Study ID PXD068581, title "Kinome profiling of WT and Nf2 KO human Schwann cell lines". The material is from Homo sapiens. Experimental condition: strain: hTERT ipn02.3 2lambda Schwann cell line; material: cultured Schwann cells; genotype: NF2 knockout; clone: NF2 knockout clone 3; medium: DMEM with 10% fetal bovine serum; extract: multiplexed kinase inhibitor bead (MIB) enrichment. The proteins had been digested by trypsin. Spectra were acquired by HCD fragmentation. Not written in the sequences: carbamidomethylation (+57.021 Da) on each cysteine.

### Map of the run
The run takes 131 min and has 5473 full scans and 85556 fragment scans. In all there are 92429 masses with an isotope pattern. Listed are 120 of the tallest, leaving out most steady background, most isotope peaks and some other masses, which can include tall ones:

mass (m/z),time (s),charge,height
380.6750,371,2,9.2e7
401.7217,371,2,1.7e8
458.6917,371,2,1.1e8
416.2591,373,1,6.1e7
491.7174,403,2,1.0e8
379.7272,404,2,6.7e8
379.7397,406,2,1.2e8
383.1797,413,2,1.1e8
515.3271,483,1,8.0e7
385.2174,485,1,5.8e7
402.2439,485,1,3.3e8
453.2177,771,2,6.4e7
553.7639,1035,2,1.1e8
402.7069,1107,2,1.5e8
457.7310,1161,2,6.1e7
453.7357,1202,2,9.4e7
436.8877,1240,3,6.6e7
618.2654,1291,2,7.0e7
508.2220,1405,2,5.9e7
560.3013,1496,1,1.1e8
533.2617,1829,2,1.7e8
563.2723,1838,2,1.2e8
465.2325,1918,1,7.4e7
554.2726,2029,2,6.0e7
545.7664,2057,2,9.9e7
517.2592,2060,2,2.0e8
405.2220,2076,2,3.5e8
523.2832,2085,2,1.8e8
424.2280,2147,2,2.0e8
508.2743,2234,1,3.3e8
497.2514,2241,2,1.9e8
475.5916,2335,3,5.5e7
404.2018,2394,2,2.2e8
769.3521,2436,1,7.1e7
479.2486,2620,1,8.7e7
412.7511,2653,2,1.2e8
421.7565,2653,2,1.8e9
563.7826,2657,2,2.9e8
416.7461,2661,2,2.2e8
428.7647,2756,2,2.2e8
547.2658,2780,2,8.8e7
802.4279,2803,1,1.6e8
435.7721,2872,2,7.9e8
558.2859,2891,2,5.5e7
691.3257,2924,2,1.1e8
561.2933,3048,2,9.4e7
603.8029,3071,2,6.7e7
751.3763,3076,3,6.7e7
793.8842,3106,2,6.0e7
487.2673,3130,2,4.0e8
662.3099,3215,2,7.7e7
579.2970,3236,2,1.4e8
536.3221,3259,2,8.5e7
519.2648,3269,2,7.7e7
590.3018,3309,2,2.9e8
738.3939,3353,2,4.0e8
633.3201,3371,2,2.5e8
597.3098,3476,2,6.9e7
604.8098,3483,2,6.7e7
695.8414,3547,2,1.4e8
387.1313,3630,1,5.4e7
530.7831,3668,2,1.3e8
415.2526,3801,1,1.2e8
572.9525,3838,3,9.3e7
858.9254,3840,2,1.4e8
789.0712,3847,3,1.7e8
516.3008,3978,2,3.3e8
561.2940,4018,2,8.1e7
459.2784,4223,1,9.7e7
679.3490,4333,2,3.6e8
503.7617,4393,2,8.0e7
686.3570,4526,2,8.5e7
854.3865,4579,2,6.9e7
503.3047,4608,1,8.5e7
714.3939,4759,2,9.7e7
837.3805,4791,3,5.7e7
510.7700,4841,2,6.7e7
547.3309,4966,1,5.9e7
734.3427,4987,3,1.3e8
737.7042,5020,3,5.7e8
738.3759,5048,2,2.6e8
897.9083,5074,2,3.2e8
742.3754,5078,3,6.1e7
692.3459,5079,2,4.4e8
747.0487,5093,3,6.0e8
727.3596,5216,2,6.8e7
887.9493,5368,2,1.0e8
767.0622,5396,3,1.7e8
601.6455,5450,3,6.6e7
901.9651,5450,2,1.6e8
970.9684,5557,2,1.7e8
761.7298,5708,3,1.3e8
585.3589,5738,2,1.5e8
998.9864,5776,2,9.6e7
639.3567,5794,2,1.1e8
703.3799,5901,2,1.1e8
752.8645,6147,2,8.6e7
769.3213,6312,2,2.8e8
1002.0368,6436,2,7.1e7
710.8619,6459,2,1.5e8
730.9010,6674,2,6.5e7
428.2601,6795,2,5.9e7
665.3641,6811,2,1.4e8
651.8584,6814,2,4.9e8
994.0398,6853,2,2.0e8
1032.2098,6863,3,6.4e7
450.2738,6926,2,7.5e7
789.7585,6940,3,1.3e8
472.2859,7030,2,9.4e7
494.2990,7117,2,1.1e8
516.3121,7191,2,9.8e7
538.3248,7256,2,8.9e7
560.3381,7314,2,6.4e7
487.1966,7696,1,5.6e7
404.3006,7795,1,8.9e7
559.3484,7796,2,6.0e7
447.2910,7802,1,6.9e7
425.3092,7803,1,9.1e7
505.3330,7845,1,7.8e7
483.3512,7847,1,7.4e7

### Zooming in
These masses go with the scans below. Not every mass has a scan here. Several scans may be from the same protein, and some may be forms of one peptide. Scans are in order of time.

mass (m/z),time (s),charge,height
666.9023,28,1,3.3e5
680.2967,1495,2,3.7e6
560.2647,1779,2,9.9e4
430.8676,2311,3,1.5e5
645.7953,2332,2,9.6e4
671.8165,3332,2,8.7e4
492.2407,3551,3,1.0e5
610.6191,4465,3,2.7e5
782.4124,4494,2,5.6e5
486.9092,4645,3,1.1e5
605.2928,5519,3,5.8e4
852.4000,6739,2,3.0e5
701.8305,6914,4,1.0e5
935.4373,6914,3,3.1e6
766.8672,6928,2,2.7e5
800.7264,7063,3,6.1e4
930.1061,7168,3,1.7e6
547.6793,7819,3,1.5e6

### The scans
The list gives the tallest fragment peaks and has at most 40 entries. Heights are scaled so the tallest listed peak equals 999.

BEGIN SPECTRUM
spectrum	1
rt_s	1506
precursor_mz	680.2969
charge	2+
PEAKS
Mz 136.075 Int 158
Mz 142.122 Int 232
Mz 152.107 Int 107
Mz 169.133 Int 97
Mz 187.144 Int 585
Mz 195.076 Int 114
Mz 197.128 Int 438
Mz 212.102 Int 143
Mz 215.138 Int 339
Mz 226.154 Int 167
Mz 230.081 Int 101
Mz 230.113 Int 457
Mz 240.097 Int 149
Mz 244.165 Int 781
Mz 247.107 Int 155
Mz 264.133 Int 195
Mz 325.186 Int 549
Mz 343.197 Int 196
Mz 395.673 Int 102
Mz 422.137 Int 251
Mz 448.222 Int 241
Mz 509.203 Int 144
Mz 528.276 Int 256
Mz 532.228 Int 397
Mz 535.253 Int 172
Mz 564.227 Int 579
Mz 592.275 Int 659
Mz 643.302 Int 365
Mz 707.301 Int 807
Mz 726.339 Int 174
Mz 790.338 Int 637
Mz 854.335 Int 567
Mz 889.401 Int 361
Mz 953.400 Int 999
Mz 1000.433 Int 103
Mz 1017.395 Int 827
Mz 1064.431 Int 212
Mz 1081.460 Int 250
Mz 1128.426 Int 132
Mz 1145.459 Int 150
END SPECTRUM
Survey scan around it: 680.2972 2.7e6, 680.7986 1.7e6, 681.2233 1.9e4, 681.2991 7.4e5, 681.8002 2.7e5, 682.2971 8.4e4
Ion assignments:
* 136.08 = Imm-Y
* 187.14 = a2
* 197.13 = b2-H2O
* 212.10 = int. TQ-H2O
* 215.14 = b2
* 226.15 = y2-H2O
* 230.11 = int. TQ
* 244.17 = y2
* 325.19 = b3-H2O
* 343.20 = b3
* 448.22 = y4
* 509.20 = y9(2+)
* 528.28 = y6-CH4SO
* 535.25 = y5
* 564.23 = y10-H2O(2+)
* 592.28 = y6
* 643.30 = y7-CH4SO
* 707.30 = y7
* 790.34 = y8-CH4SO
* 854.34 = y8
* 953.40 = y9-CH4SO
* 1017.40 = y9
* 1081.46 = y10-CH4SO
* 1128.43 = y10-NH3
* 1145.46 = y10
ID: LTQYM(ox)DGSGM(ox)PK, 99%

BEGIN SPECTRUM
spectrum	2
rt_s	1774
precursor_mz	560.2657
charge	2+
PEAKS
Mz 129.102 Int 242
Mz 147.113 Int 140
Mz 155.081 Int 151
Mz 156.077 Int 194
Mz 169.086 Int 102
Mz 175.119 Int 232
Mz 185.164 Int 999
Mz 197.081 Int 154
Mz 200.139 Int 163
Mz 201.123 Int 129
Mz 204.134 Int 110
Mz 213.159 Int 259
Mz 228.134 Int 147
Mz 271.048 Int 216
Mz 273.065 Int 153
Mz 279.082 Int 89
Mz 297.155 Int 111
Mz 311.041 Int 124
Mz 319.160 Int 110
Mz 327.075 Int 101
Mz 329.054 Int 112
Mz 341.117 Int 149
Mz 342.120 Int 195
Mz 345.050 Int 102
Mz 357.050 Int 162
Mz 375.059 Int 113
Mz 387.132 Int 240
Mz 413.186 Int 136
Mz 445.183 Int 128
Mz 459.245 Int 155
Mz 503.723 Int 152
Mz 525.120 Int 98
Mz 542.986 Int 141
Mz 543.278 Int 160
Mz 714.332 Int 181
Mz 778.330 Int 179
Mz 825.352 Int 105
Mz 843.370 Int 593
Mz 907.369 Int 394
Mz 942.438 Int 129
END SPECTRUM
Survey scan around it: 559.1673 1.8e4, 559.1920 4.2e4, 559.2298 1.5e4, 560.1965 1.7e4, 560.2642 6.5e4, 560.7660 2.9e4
Ion assignments:
* 175.12 = y1
* 185.16 = a2
* 213.16 = b2
* 445.18 = y7-H2O(2+)
* 459.25 = y3
* 503.72 = y8(2+)
* 714.33 = y6-CH4SO
* 778.33 = y6
* 843.37 = y7-CH4SO
* 907.37 = y7
* 942.44 = y8-CH4SO
ID: LVEGM(ox)DFHR, 99%

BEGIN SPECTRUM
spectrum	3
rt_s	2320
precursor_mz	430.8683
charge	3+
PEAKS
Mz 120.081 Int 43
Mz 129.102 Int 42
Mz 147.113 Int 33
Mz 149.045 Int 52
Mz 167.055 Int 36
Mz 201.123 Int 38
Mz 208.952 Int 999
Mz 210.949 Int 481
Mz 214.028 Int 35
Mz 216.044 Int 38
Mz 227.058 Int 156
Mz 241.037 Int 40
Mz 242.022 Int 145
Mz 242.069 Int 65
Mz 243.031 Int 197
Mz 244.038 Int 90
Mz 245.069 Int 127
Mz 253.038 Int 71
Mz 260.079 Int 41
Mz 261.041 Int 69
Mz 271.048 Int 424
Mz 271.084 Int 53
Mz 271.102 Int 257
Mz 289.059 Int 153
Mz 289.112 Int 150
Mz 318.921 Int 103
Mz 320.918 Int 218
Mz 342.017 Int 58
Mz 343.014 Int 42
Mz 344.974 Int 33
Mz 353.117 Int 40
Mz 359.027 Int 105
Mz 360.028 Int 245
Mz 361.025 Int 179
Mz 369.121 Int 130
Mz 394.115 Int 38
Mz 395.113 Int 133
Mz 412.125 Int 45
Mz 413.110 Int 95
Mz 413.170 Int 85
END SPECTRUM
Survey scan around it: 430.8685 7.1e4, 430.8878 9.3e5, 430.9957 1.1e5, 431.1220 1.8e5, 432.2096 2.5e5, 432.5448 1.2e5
Ion assignments:
* 120.08 = Imm-F
ID: GNLVEGM(ox)DFHR, 45%; alternatively none of these, 55%

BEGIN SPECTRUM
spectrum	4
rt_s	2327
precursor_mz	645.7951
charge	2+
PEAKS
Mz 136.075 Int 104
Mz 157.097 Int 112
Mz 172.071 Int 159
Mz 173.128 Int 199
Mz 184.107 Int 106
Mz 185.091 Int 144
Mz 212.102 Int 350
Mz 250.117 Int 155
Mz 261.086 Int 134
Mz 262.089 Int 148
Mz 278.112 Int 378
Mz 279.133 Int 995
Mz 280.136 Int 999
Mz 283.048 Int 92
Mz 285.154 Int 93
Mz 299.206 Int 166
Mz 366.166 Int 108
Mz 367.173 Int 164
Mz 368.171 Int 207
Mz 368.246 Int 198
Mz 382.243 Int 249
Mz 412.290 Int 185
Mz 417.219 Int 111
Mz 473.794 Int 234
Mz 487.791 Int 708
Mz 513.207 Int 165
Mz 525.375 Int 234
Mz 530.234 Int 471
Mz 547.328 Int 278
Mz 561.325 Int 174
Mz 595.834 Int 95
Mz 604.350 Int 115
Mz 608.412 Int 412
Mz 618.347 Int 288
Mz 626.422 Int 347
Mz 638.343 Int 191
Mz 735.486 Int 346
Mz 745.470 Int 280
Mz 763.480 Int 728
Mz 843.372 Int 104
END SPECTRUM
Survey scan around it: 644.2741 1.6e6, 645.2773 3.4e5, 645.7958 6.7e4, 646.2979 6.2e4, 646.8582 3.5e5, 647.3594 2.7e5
Ion assignments: nothing assigned
ID: unidentified

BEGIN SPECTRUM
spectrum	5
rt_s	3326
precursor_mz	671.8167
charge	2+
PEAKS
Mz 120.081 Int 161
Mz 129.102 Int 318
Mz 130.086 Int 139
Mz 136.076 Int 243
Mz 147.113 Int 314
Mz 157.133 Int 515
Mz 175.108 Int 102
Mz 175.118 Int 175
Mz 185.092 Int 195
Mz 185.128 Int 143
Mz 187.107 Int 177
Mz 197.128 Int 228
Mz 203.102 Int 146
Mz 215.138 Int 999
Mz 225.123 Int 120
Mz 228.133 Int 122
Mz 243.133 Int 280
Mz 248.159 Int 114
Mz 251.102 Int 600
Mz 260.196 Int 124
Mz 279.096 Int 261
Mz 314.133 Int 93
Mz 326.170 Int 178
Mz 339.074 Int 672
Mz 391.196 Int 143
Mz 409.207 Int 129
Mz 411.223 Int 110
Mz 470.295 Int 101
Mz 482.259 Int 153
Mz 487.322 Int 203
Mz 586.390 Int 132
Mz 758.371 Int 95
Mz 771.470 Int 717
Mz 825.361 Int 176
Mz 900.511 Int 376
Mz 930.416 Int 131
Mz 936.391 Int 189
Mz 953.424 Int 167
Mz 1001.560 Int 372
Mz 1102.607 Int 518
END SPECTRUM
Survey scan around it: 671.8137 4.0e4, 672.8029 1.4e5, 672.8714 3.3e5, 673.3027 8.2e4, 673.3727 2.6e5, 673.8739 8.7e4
Ion assignments:
* 120.08 = Imm-F
* 129.10 = y1-H2O
* 130.09 = y1-NH3
* 136.08 = Imm-Y
* 147.11 = y1
* 157.13 = a2
* 185.13 = b2
* 248.16 = y2
* 411.22 = y3
* 482.26 = y4
* 758.37 = y6
* 930.42 = y8
ID: AINNGDFEAYTK, 98%

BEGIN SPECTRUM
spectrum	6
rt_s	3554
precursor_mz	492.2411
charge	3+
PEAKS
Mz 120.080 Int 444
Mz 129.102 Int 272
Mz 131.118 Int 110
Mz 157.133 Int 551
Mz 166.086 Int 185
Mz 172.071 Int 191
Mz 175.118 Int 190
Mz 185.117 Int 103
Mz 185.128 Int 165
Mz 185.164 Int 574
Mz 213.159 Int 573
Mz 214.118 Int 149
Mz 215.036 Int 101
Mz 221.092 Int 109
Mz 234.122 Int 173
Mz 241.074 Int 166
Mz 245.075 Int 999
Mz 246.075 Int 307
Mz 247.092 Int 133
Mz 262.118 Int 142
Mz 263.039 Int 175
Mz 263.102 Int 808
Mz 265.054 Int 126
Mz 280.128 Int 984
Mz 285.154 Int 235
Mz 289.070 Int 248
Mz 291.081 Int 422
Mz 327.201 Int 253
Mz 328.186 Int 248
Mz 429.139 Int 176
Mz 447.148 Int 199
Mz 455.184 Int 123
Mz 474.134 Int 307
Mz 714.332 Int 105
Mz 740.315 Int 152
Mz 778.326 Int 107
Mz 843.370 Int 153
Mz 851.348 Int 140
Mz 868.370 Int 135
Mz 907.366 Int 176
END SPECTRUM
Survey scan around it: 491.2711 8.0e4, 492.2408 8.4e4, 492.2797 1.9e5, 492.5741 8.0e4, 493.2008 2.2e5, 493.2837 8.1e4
Against scan 2, the neutral mass is about 355.18 Da heavier. Shared peaks include that scan's y1, y6 and y7.
Ion assignments:
* 120.08 = Imm-F
* 157.13 = a2
* 175.12 = y1
* 185.13 = b2
* 714.33 = y6-CH4SO
* 778.33 = y6
* 843.37 = y7-CH4SO
* 907.37 = y7
ID: ALGNLVEGM(ox)DFHR, 55%; alternatively none of these, 45%

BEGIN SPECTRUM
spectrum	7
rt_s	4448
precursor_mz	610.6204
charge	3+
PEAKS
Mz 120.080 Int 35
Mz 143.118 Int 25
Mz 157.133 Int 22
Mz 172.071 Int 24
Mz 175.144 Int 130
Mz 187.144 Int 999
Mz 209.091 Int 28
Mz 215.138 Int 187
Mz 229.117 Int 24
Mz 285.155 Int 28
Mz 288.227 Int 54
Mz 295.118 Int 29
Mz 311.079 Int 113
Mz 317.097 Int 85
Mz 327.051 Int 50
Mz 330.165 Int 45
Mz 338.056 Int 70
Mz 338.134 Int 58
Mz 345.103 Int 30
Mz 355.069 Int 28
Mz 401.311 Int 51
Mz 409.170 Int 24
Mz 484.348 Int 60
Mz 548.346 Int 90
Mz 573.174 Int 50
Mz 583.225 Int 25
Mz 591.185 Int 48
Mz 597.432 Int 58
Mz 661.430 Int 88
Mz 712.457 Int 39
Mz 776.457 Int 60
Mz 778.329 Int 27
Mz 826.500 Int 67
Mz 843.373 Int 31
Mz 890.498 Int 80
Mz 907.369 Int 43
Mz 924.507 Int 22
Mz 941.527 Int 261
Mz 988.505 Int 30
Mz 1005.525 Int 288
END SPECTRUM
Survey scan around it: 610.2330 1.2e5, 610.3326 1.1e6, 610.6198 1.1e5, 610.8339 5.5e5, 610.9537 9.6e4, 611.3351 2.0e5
Ion assignments:
* 120.08 = Imm-F
* 209.09 = b2-H2O
* 338.13 = b3-H2O
* 409.17 = b4-H2O
* 778.33 = y6
* 843.37 = y7-CH4SO
* 907.37 = y7
ID: EPEALGNLVEGM(ox)DFHR, 60%; alternatively none of these, 40%

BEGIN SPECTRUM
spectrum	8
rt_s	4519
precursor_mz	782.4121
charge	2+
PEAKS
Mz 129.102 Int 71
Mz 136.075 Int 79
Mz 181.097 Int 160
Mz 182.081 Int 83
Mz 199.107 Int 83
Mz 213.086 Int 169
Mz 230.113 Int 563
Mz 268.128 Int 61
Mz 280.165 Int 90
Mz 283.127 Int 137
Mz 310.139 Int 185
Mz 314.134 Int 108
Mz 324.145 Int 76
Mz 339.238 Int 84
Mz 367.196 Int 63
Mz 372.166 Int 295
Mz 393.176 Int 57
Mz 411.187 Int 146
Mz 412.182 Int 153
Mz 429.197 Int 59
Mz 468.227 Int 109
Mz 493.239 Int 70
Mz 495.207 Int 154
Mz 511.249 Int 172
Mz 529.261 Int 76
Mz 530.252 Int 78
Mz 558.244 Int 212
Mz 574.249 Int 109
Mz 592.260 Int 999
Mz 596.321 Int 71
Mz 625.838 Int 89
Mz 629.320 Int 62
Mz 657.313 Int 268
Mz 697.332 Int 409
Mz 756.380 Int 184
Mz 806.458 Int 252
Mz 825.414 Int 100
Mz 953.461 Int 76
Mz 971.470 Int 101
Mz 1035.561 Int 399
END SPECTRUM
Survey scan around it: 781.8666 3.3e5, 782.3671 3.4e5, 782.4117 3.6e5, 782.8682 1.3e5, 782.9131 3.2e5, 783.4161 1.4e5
Ion assignments:
* 213.09 = y2-NH3
* 230.11 = y2
* 339.24 = int. PIK
* 412.18 = b5-H2O
* 468.23 = int. PPCI
* 511.25 = b6-H2O
* 529.26 = b6
* 697.33 = y6
* 1035.56 = y9
ID: SGSPTVPIKPPCIPN, 90%

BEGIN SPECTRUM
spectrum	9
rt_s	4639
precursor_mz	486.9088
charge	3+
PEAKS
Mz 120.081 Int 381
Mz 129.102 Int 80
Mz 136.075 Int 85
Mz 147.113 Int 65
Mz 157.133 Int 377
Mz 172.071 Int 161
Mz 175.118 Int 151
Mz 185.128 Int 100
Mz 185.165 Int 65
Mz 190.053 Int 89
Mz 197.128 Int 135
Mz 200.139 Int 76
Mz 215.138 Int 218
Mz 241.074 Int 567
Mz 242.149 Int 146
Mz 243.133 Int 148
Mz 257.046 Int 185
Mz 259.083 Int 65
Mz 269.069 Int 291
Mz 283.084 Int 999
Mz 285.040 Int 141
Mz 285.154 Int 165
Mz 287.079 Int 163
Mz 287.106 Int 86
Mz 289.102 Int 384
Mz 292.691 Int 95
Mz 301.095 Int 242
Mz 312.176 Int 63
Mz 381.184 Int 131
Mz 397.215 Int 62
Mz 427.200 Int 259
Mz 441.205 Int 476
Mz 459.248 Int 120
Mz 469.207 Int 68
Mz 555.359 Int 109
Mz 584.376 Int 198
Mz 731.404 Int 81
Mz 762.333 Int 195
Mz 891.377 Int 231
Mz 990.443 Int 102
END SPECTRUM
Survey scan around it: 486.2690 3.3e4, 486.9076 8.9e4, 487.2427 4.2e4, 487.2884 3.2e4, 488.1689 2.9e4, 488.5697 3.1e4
Ion assignments:
* 120.08 = Imm-F
* 157.13 = a2
* 175.12 = y1
* 185.13 = b2
* 242.15 = b3
* 285.15 = int. LGN
* 312.18 = y2
* 459.25 = y3
* 762.33 = y6
* 891.38 = y7
* 990.44 = y8
ID: ALGNLVEGMDFHR, 99%

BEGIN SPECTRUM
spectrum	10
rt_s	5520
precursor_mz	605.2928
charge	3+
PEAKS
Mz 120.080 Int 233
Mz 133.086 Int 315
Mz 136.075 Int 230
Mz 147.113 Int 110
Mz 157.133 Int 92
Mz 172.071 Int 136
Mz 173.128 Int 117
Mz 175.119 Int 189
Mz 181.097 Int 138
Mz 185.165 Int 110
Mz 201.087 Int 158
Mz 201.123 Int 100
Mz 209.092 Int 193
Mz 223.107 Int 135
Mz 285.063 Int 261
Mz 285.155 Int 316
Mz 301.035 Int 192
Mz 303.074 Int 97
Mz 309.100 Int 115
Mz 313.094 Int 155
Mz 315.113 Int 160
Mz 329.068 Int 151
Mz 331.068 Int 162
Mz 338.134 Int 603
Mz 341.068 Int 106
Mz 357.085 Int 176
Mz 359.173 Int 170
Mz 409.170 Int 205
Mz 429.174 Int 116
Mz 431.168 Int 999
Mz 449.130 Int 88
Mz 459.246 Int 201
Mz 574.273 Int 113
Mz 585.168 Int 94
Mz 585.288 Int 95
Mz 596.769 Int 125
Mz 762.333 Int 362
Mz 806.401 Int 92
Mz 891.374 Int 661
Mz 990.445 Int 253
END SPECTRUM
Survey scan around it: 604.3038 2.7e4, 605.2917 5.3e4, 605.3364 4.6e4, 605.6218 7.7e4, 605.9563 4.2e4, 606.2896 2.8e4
Against scan 9, this peptide measures about 355.15 Da heavier. Shared peaks include scan 9's y1, y3, y6, y7 and y8.
Ion assignments:
* 120.08 = Imm-F
* 175.12 = y1
* 209.09 = b2-H2O
* 285.16 = int. LGN
* 338.13 = b3-H2O
* 409.17 = b4-H2O
* 459.25 = y3
* 574.27 = y4
* 762.33 = y6
* 806.40 = b8-H2O
* 891.37 = y7
* 990.45 = y8
ID: EPEALGNLVEGMDFHR, 90%

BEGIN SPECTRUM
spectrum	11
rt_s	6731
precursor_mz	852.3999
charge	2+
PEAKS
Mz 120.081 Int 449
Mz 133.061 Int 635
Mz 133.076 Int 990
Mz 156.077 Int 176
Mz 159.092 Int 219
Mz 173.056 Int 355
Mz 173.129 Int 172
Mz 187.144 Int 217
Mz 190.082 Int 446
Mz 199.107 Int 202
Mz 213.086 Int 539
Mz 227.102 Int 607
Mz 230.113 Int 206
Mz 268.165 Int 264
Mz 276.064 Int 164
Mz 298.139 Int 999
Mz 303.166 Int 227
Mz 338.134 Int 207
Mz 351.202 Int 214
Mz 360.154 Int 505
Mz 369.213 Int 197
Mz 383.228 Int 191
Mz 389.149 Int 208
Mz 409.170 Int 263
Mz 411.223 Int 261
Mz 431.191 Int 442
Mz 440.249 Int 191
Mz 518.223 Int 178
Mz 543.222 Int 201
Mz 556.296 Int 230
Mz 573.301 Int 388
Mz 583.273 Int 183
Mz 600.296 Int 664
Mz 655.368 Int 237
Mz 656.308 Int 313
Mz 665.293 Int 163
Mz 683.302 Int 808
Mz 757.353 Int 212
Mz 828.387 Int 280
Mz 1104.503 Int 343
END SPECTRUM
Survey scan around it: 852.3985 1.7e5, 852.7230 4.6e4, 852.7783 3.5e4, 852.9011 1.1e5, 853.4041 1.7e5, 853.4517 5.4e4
Ion assignments:
* 120.08 = Imm-F
* 133.06 = y1
* 173.06 = y2-NH3
* 190.08 = y2
* 268.17 = int. PGL
* 298.14 = int. PEA
* 303.17 = y3
* 369.21 = int. PGLT
* 389.15 = b3
* 411.22 = int. PEAL
* 440.25 = int. PGLTA
* 543.22 = b5
* 583.27 = y6-NH3
* 600.30 = y6
* 656.31 = b6
* 757.35 = b7
* 828.39 = b8
* 1104.50 = b10
ID: ICDPGLTAFEPEALGN, 99%

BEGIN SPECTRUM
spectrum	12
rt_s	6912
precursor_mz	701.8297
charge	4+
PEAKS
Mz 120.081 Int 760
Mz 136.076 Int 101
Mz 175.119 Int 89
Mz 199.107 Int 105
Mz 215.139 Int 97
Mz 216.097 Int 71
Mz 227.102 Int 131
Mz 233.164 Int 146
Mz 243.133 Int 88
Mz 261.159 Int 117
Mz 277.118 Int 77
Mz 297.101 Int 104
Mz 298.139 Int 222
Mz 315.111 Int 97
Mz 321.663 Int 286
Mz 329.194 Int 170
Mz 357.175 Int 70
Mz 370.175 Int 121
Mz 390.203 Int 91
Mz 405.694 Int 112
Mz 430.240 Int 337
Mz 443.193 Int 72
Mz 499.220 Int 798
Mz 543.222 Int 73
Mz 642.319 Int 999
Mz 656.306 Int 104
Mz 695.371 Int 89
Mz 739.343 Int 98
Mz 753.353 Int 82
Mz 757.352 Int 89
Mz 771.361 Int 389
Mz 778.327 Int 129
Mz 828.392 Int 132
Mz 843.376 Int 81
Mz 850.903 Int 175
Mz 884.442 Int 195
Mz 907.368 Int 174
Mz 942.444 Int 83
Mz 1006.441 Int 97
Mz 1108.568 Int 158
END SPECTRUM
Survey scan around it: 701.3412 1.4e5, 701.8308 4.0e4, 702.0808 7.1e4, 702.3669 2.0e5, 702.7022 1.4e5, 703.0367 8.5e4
Compared with scan 2, this peptide measures about 1684.77 Da heavier. The peaks in common include scan 2's y1, y6 and y7.
Ion assignments:
* 120.08 = Imm-F
* 175.12 = y1
* 298.14 = int. PEA
* 543.22 = b5
* 656.31 = b6
* 739.34 = b7-H2O
* 757.35 = b7
* 778.33 = y6
* 828.39 = b8
* 843.38 = y7-CH4SO
* 850.90 = y15(2+)
* 907.37 = y7
* 942.44 = y8-CH4SO
* 1006.44 = y8
ID: ICDPGLTAFEPEALGNLVEGM(ox)DFHR, 90%
Probably co-isolated: FLEVQYLTGGLIEPDTPGR, charge 3, m/z 702.37; its peaks: b2 261.16, y3 329.19, b3 390.20, y4 430.24, y6 642.32, y7 771.36, y8 884.44, b10 1108.57

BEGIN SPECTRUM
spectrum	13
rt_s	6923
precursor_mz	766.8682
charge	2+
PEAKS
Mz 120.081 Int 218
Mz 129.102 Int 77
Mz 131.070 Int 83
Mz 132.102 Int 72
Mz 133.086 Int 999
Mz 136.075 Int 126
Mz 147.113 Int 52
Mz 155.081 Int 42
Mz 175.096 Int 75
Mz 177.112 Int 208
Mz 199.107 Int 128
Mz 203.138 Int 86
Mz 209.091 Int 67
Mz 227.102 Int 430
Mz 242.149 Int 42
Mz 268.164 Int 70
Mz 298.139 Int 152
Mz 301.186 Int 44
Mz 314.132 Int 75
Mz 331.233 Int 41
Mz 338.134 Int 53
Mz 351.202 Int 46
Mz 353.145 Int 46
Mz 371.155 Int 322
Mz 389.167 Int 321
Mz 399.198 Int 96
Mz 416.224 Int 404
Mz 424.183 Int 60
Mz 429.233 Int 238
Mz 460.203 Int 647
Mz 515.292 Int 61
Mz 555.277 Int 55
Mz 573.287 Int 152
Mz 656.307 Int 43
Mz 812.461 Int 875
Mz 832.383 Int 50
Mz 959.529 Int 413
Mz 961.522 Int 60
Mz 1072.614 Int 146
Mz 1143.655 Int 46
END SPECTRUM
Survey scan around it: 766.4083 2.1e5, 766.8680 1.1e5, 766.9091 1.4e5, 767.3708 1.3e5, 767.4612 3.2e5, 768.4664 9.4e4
Compared with scan 11, the neutral mass is about 171.06 Da lighter. Shared peaks include scan 11's b6. Moved by the same mass: scan 11's y3 to 132.10 (y1 here), y6 to 429.23 (y4 here).
Ion assignments:
* 120.08 = Imm-F
* 132.10 = y1
* 203.14 = y2
* 429.23 = y4
* 656.31 = b6
ID: ICDPGLTAFEPEAL, 75%; alternatively none of these, 25%

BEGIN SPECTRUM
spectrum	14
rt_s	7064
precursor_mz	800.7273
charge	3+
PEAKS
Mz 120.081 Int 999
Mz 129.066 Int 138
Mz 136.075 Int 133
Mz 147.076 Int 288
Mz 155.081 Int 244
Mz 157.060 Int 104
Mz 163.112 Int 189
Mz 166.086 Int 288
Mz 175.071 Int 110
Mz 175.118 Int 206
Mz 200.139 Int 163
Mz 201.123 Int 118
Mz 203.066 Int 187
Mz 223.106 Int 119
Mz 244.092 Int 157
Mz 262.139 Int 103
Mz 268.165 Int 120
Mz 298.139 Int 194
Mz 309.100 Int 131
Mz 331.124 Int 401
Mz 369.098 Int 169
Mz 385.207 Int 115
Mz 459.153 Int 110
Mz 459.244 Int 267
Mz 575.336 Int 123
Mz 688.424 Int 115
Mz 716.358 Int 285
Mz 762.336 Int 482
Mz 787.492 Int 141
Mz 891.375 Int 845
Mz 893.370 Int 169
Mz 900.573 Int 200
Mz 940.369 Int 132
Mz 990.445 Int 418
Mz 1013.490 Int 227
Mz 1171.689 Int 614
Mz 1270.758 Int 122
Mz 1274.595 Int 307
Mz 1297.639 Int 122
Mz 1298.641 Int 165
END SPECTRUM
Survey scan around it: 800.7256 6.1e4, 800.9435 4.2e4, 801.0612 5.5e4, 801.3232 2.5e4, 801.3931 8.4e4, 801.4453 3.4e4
Relative to scan 10, the neutral mass is about 586.30 Da heavier. Shared peaks include that scan's y1, y3, y6, y7 and y8.
Ion assignments:
* 120.08 = Imm-F
* 155.08 = b2
* 175.12 = y1
* 268.17 = b3
* 298.14 = int. PEA
* 459.24 = y3
* 716.36 = b7
* 762.34 = y6
* 891.38 = y7
* 990.45 = y8
* 1013.49 = b10
* 1274.60 = y11
* 1297.64 = b13
* 1298.64 = b13 13C
ID: PGLTAFEPEALGNLVEGMDFHR, 99%

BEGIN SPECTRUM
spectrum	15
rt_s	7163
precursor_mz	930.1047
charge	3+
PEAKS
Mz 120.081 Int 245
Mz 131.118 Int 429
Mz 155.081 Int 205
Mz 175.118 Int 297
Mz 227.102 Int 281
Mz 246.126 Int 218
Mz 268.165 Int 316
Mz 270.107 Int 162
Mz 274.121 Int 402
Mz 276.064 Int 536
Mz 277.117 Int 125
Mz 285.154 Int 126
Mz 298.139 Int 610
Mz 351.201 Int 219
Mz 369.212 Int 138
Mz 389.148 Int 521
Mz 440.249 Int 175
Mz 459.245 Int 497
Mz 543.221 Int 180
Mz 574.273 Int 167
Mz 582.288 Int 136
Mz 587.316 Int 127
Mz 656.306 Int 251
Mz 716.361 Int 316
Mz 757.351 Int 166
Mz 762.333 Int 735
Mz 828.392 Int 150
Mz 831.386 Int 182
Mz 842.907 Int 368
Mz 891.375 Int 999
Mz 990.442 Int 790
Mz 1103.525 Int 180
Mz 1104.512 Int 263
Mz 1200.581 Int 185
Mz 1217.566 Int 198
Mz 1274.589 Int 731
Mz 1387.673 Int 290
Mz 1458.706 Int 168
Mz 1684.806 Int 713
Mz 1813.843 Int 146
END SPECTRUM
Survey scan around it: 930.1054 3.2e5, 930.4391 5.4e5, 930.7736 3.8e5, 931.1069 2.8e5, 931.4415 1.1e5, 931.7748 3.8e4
Compared with scan 12, this peptide measures about 16.00 Da lighter. The peaks in common include that scan's b5, b6, b7, b8 and y1. Shifted by that mass, divided by the ion's charge: that scan's y6 to 762.33, y7 to 891.38, y8 to 990.44, y15(2+) to 842.91.
Ion assignments:
* 120.08 = Imm-F
* 155.08 = int. PG
* 175.12 = y1
* 227.10 = int. EP
* 246.13 = a2
* 268.17 = int. PGL
* 270.11 = int. DPG
* 274.12 = b2
* 276.06 = int. CD
* 277.12 = int. FE
* 285.15 = int. LGN
* 298.14 = int. PEA
* 369.21 = int. PGLT
* 389.15 = b3
* 440.25 = int. PGLTA
* 459.25 = y3
* 543.22 = b5
* 574.27 = y4
* 582.29 = int. PEALGN
* 587.32 = int. PGLTAF
* 656.31 = b6
* 757.35 = b7
* 762.33 = y6
* 828.39 = b8
* 842.91 = y15(2+)
* 891.38 = y7
* 990.44 = y8
* 1103.53 = y9
* 1200.58 = y22(2+)
* 1217.57 = y10
* 1274.59 = y11
* 1387.67 = y12
* 1458.71 = y13
* 1684.81 = y15
* 1813.84 = y16
ID: ICDPGLTAFEPEALGNLVEGMDFHR, 99%

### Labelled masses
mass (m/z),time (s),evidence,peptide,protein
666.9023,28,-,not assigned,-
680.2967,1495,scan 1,LTQYM(ox)DGSGM(ox)PK,CAMK2D
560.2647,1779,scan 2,LVEGM(ox)DFHR,CAMK2D (or a close relative)
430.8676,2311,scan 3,GNLVEGM(ox)DFHR (only a guess),"CAMK2D (or a close relative), if the peptide is right"
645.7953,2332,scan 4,not assigned,-
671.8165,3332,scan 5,AINNGDFEAYTK,CAMK2D (or a close relative)
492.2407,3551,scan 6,ALGNLVEGM(ox)DFHR (uncertain),"CAMK2D (or a close relative), if the peptide is right"
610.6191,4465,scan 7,EPEALGNLVEGM(ox)DFHR (uncertain),"CAMK2D (or a close relative), if the peptide is right"
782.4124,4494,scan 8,SGSPTVPIKPPCIPN,CAMK2D
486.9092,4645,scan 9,ALGNLVEGMDFHR,CAMK2D (or a close relative)
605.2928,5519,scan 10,EPEALGNLVEGMDFHR,CAMK2D (or a close relative)
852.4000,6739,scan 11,ICDPGLTAFEPEALGN,CAMK2D
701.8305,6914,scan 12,ICDPGLTAFEPEALGNLVEGM(ox)DFHR,CAMK2D
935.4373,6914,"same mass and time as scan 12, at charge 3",ICDPGLTAFEPEALGNLVEGM(ox)DFHR,CAMK2D
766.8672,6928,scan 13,ICDPGLTAFEPEAL (uncertain),"CAMK2D, if the peptide is right"
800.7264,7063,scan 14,PGLTAFEPEALGNLVEGMDFHR,CAMK2D
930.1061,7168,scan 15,ICDPGLTAFEPEALGNLVEGMDFHR,CAMK2D
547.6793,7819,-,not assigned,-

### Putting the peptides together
- Scans 1, 2, 5, 8, 9, 10, 11, 12, 14 and 15: 9 peptides of Calcium/calmodulin-dependent protein kinase type II subunit delta (CAMK2D, Q13557). These scans cover residues 360-396, 434-445 and 470-484 of its 499 residues. 4 of the peptides could also come from a close relative. Scans 3, 6, 7 and 13 may belong here too.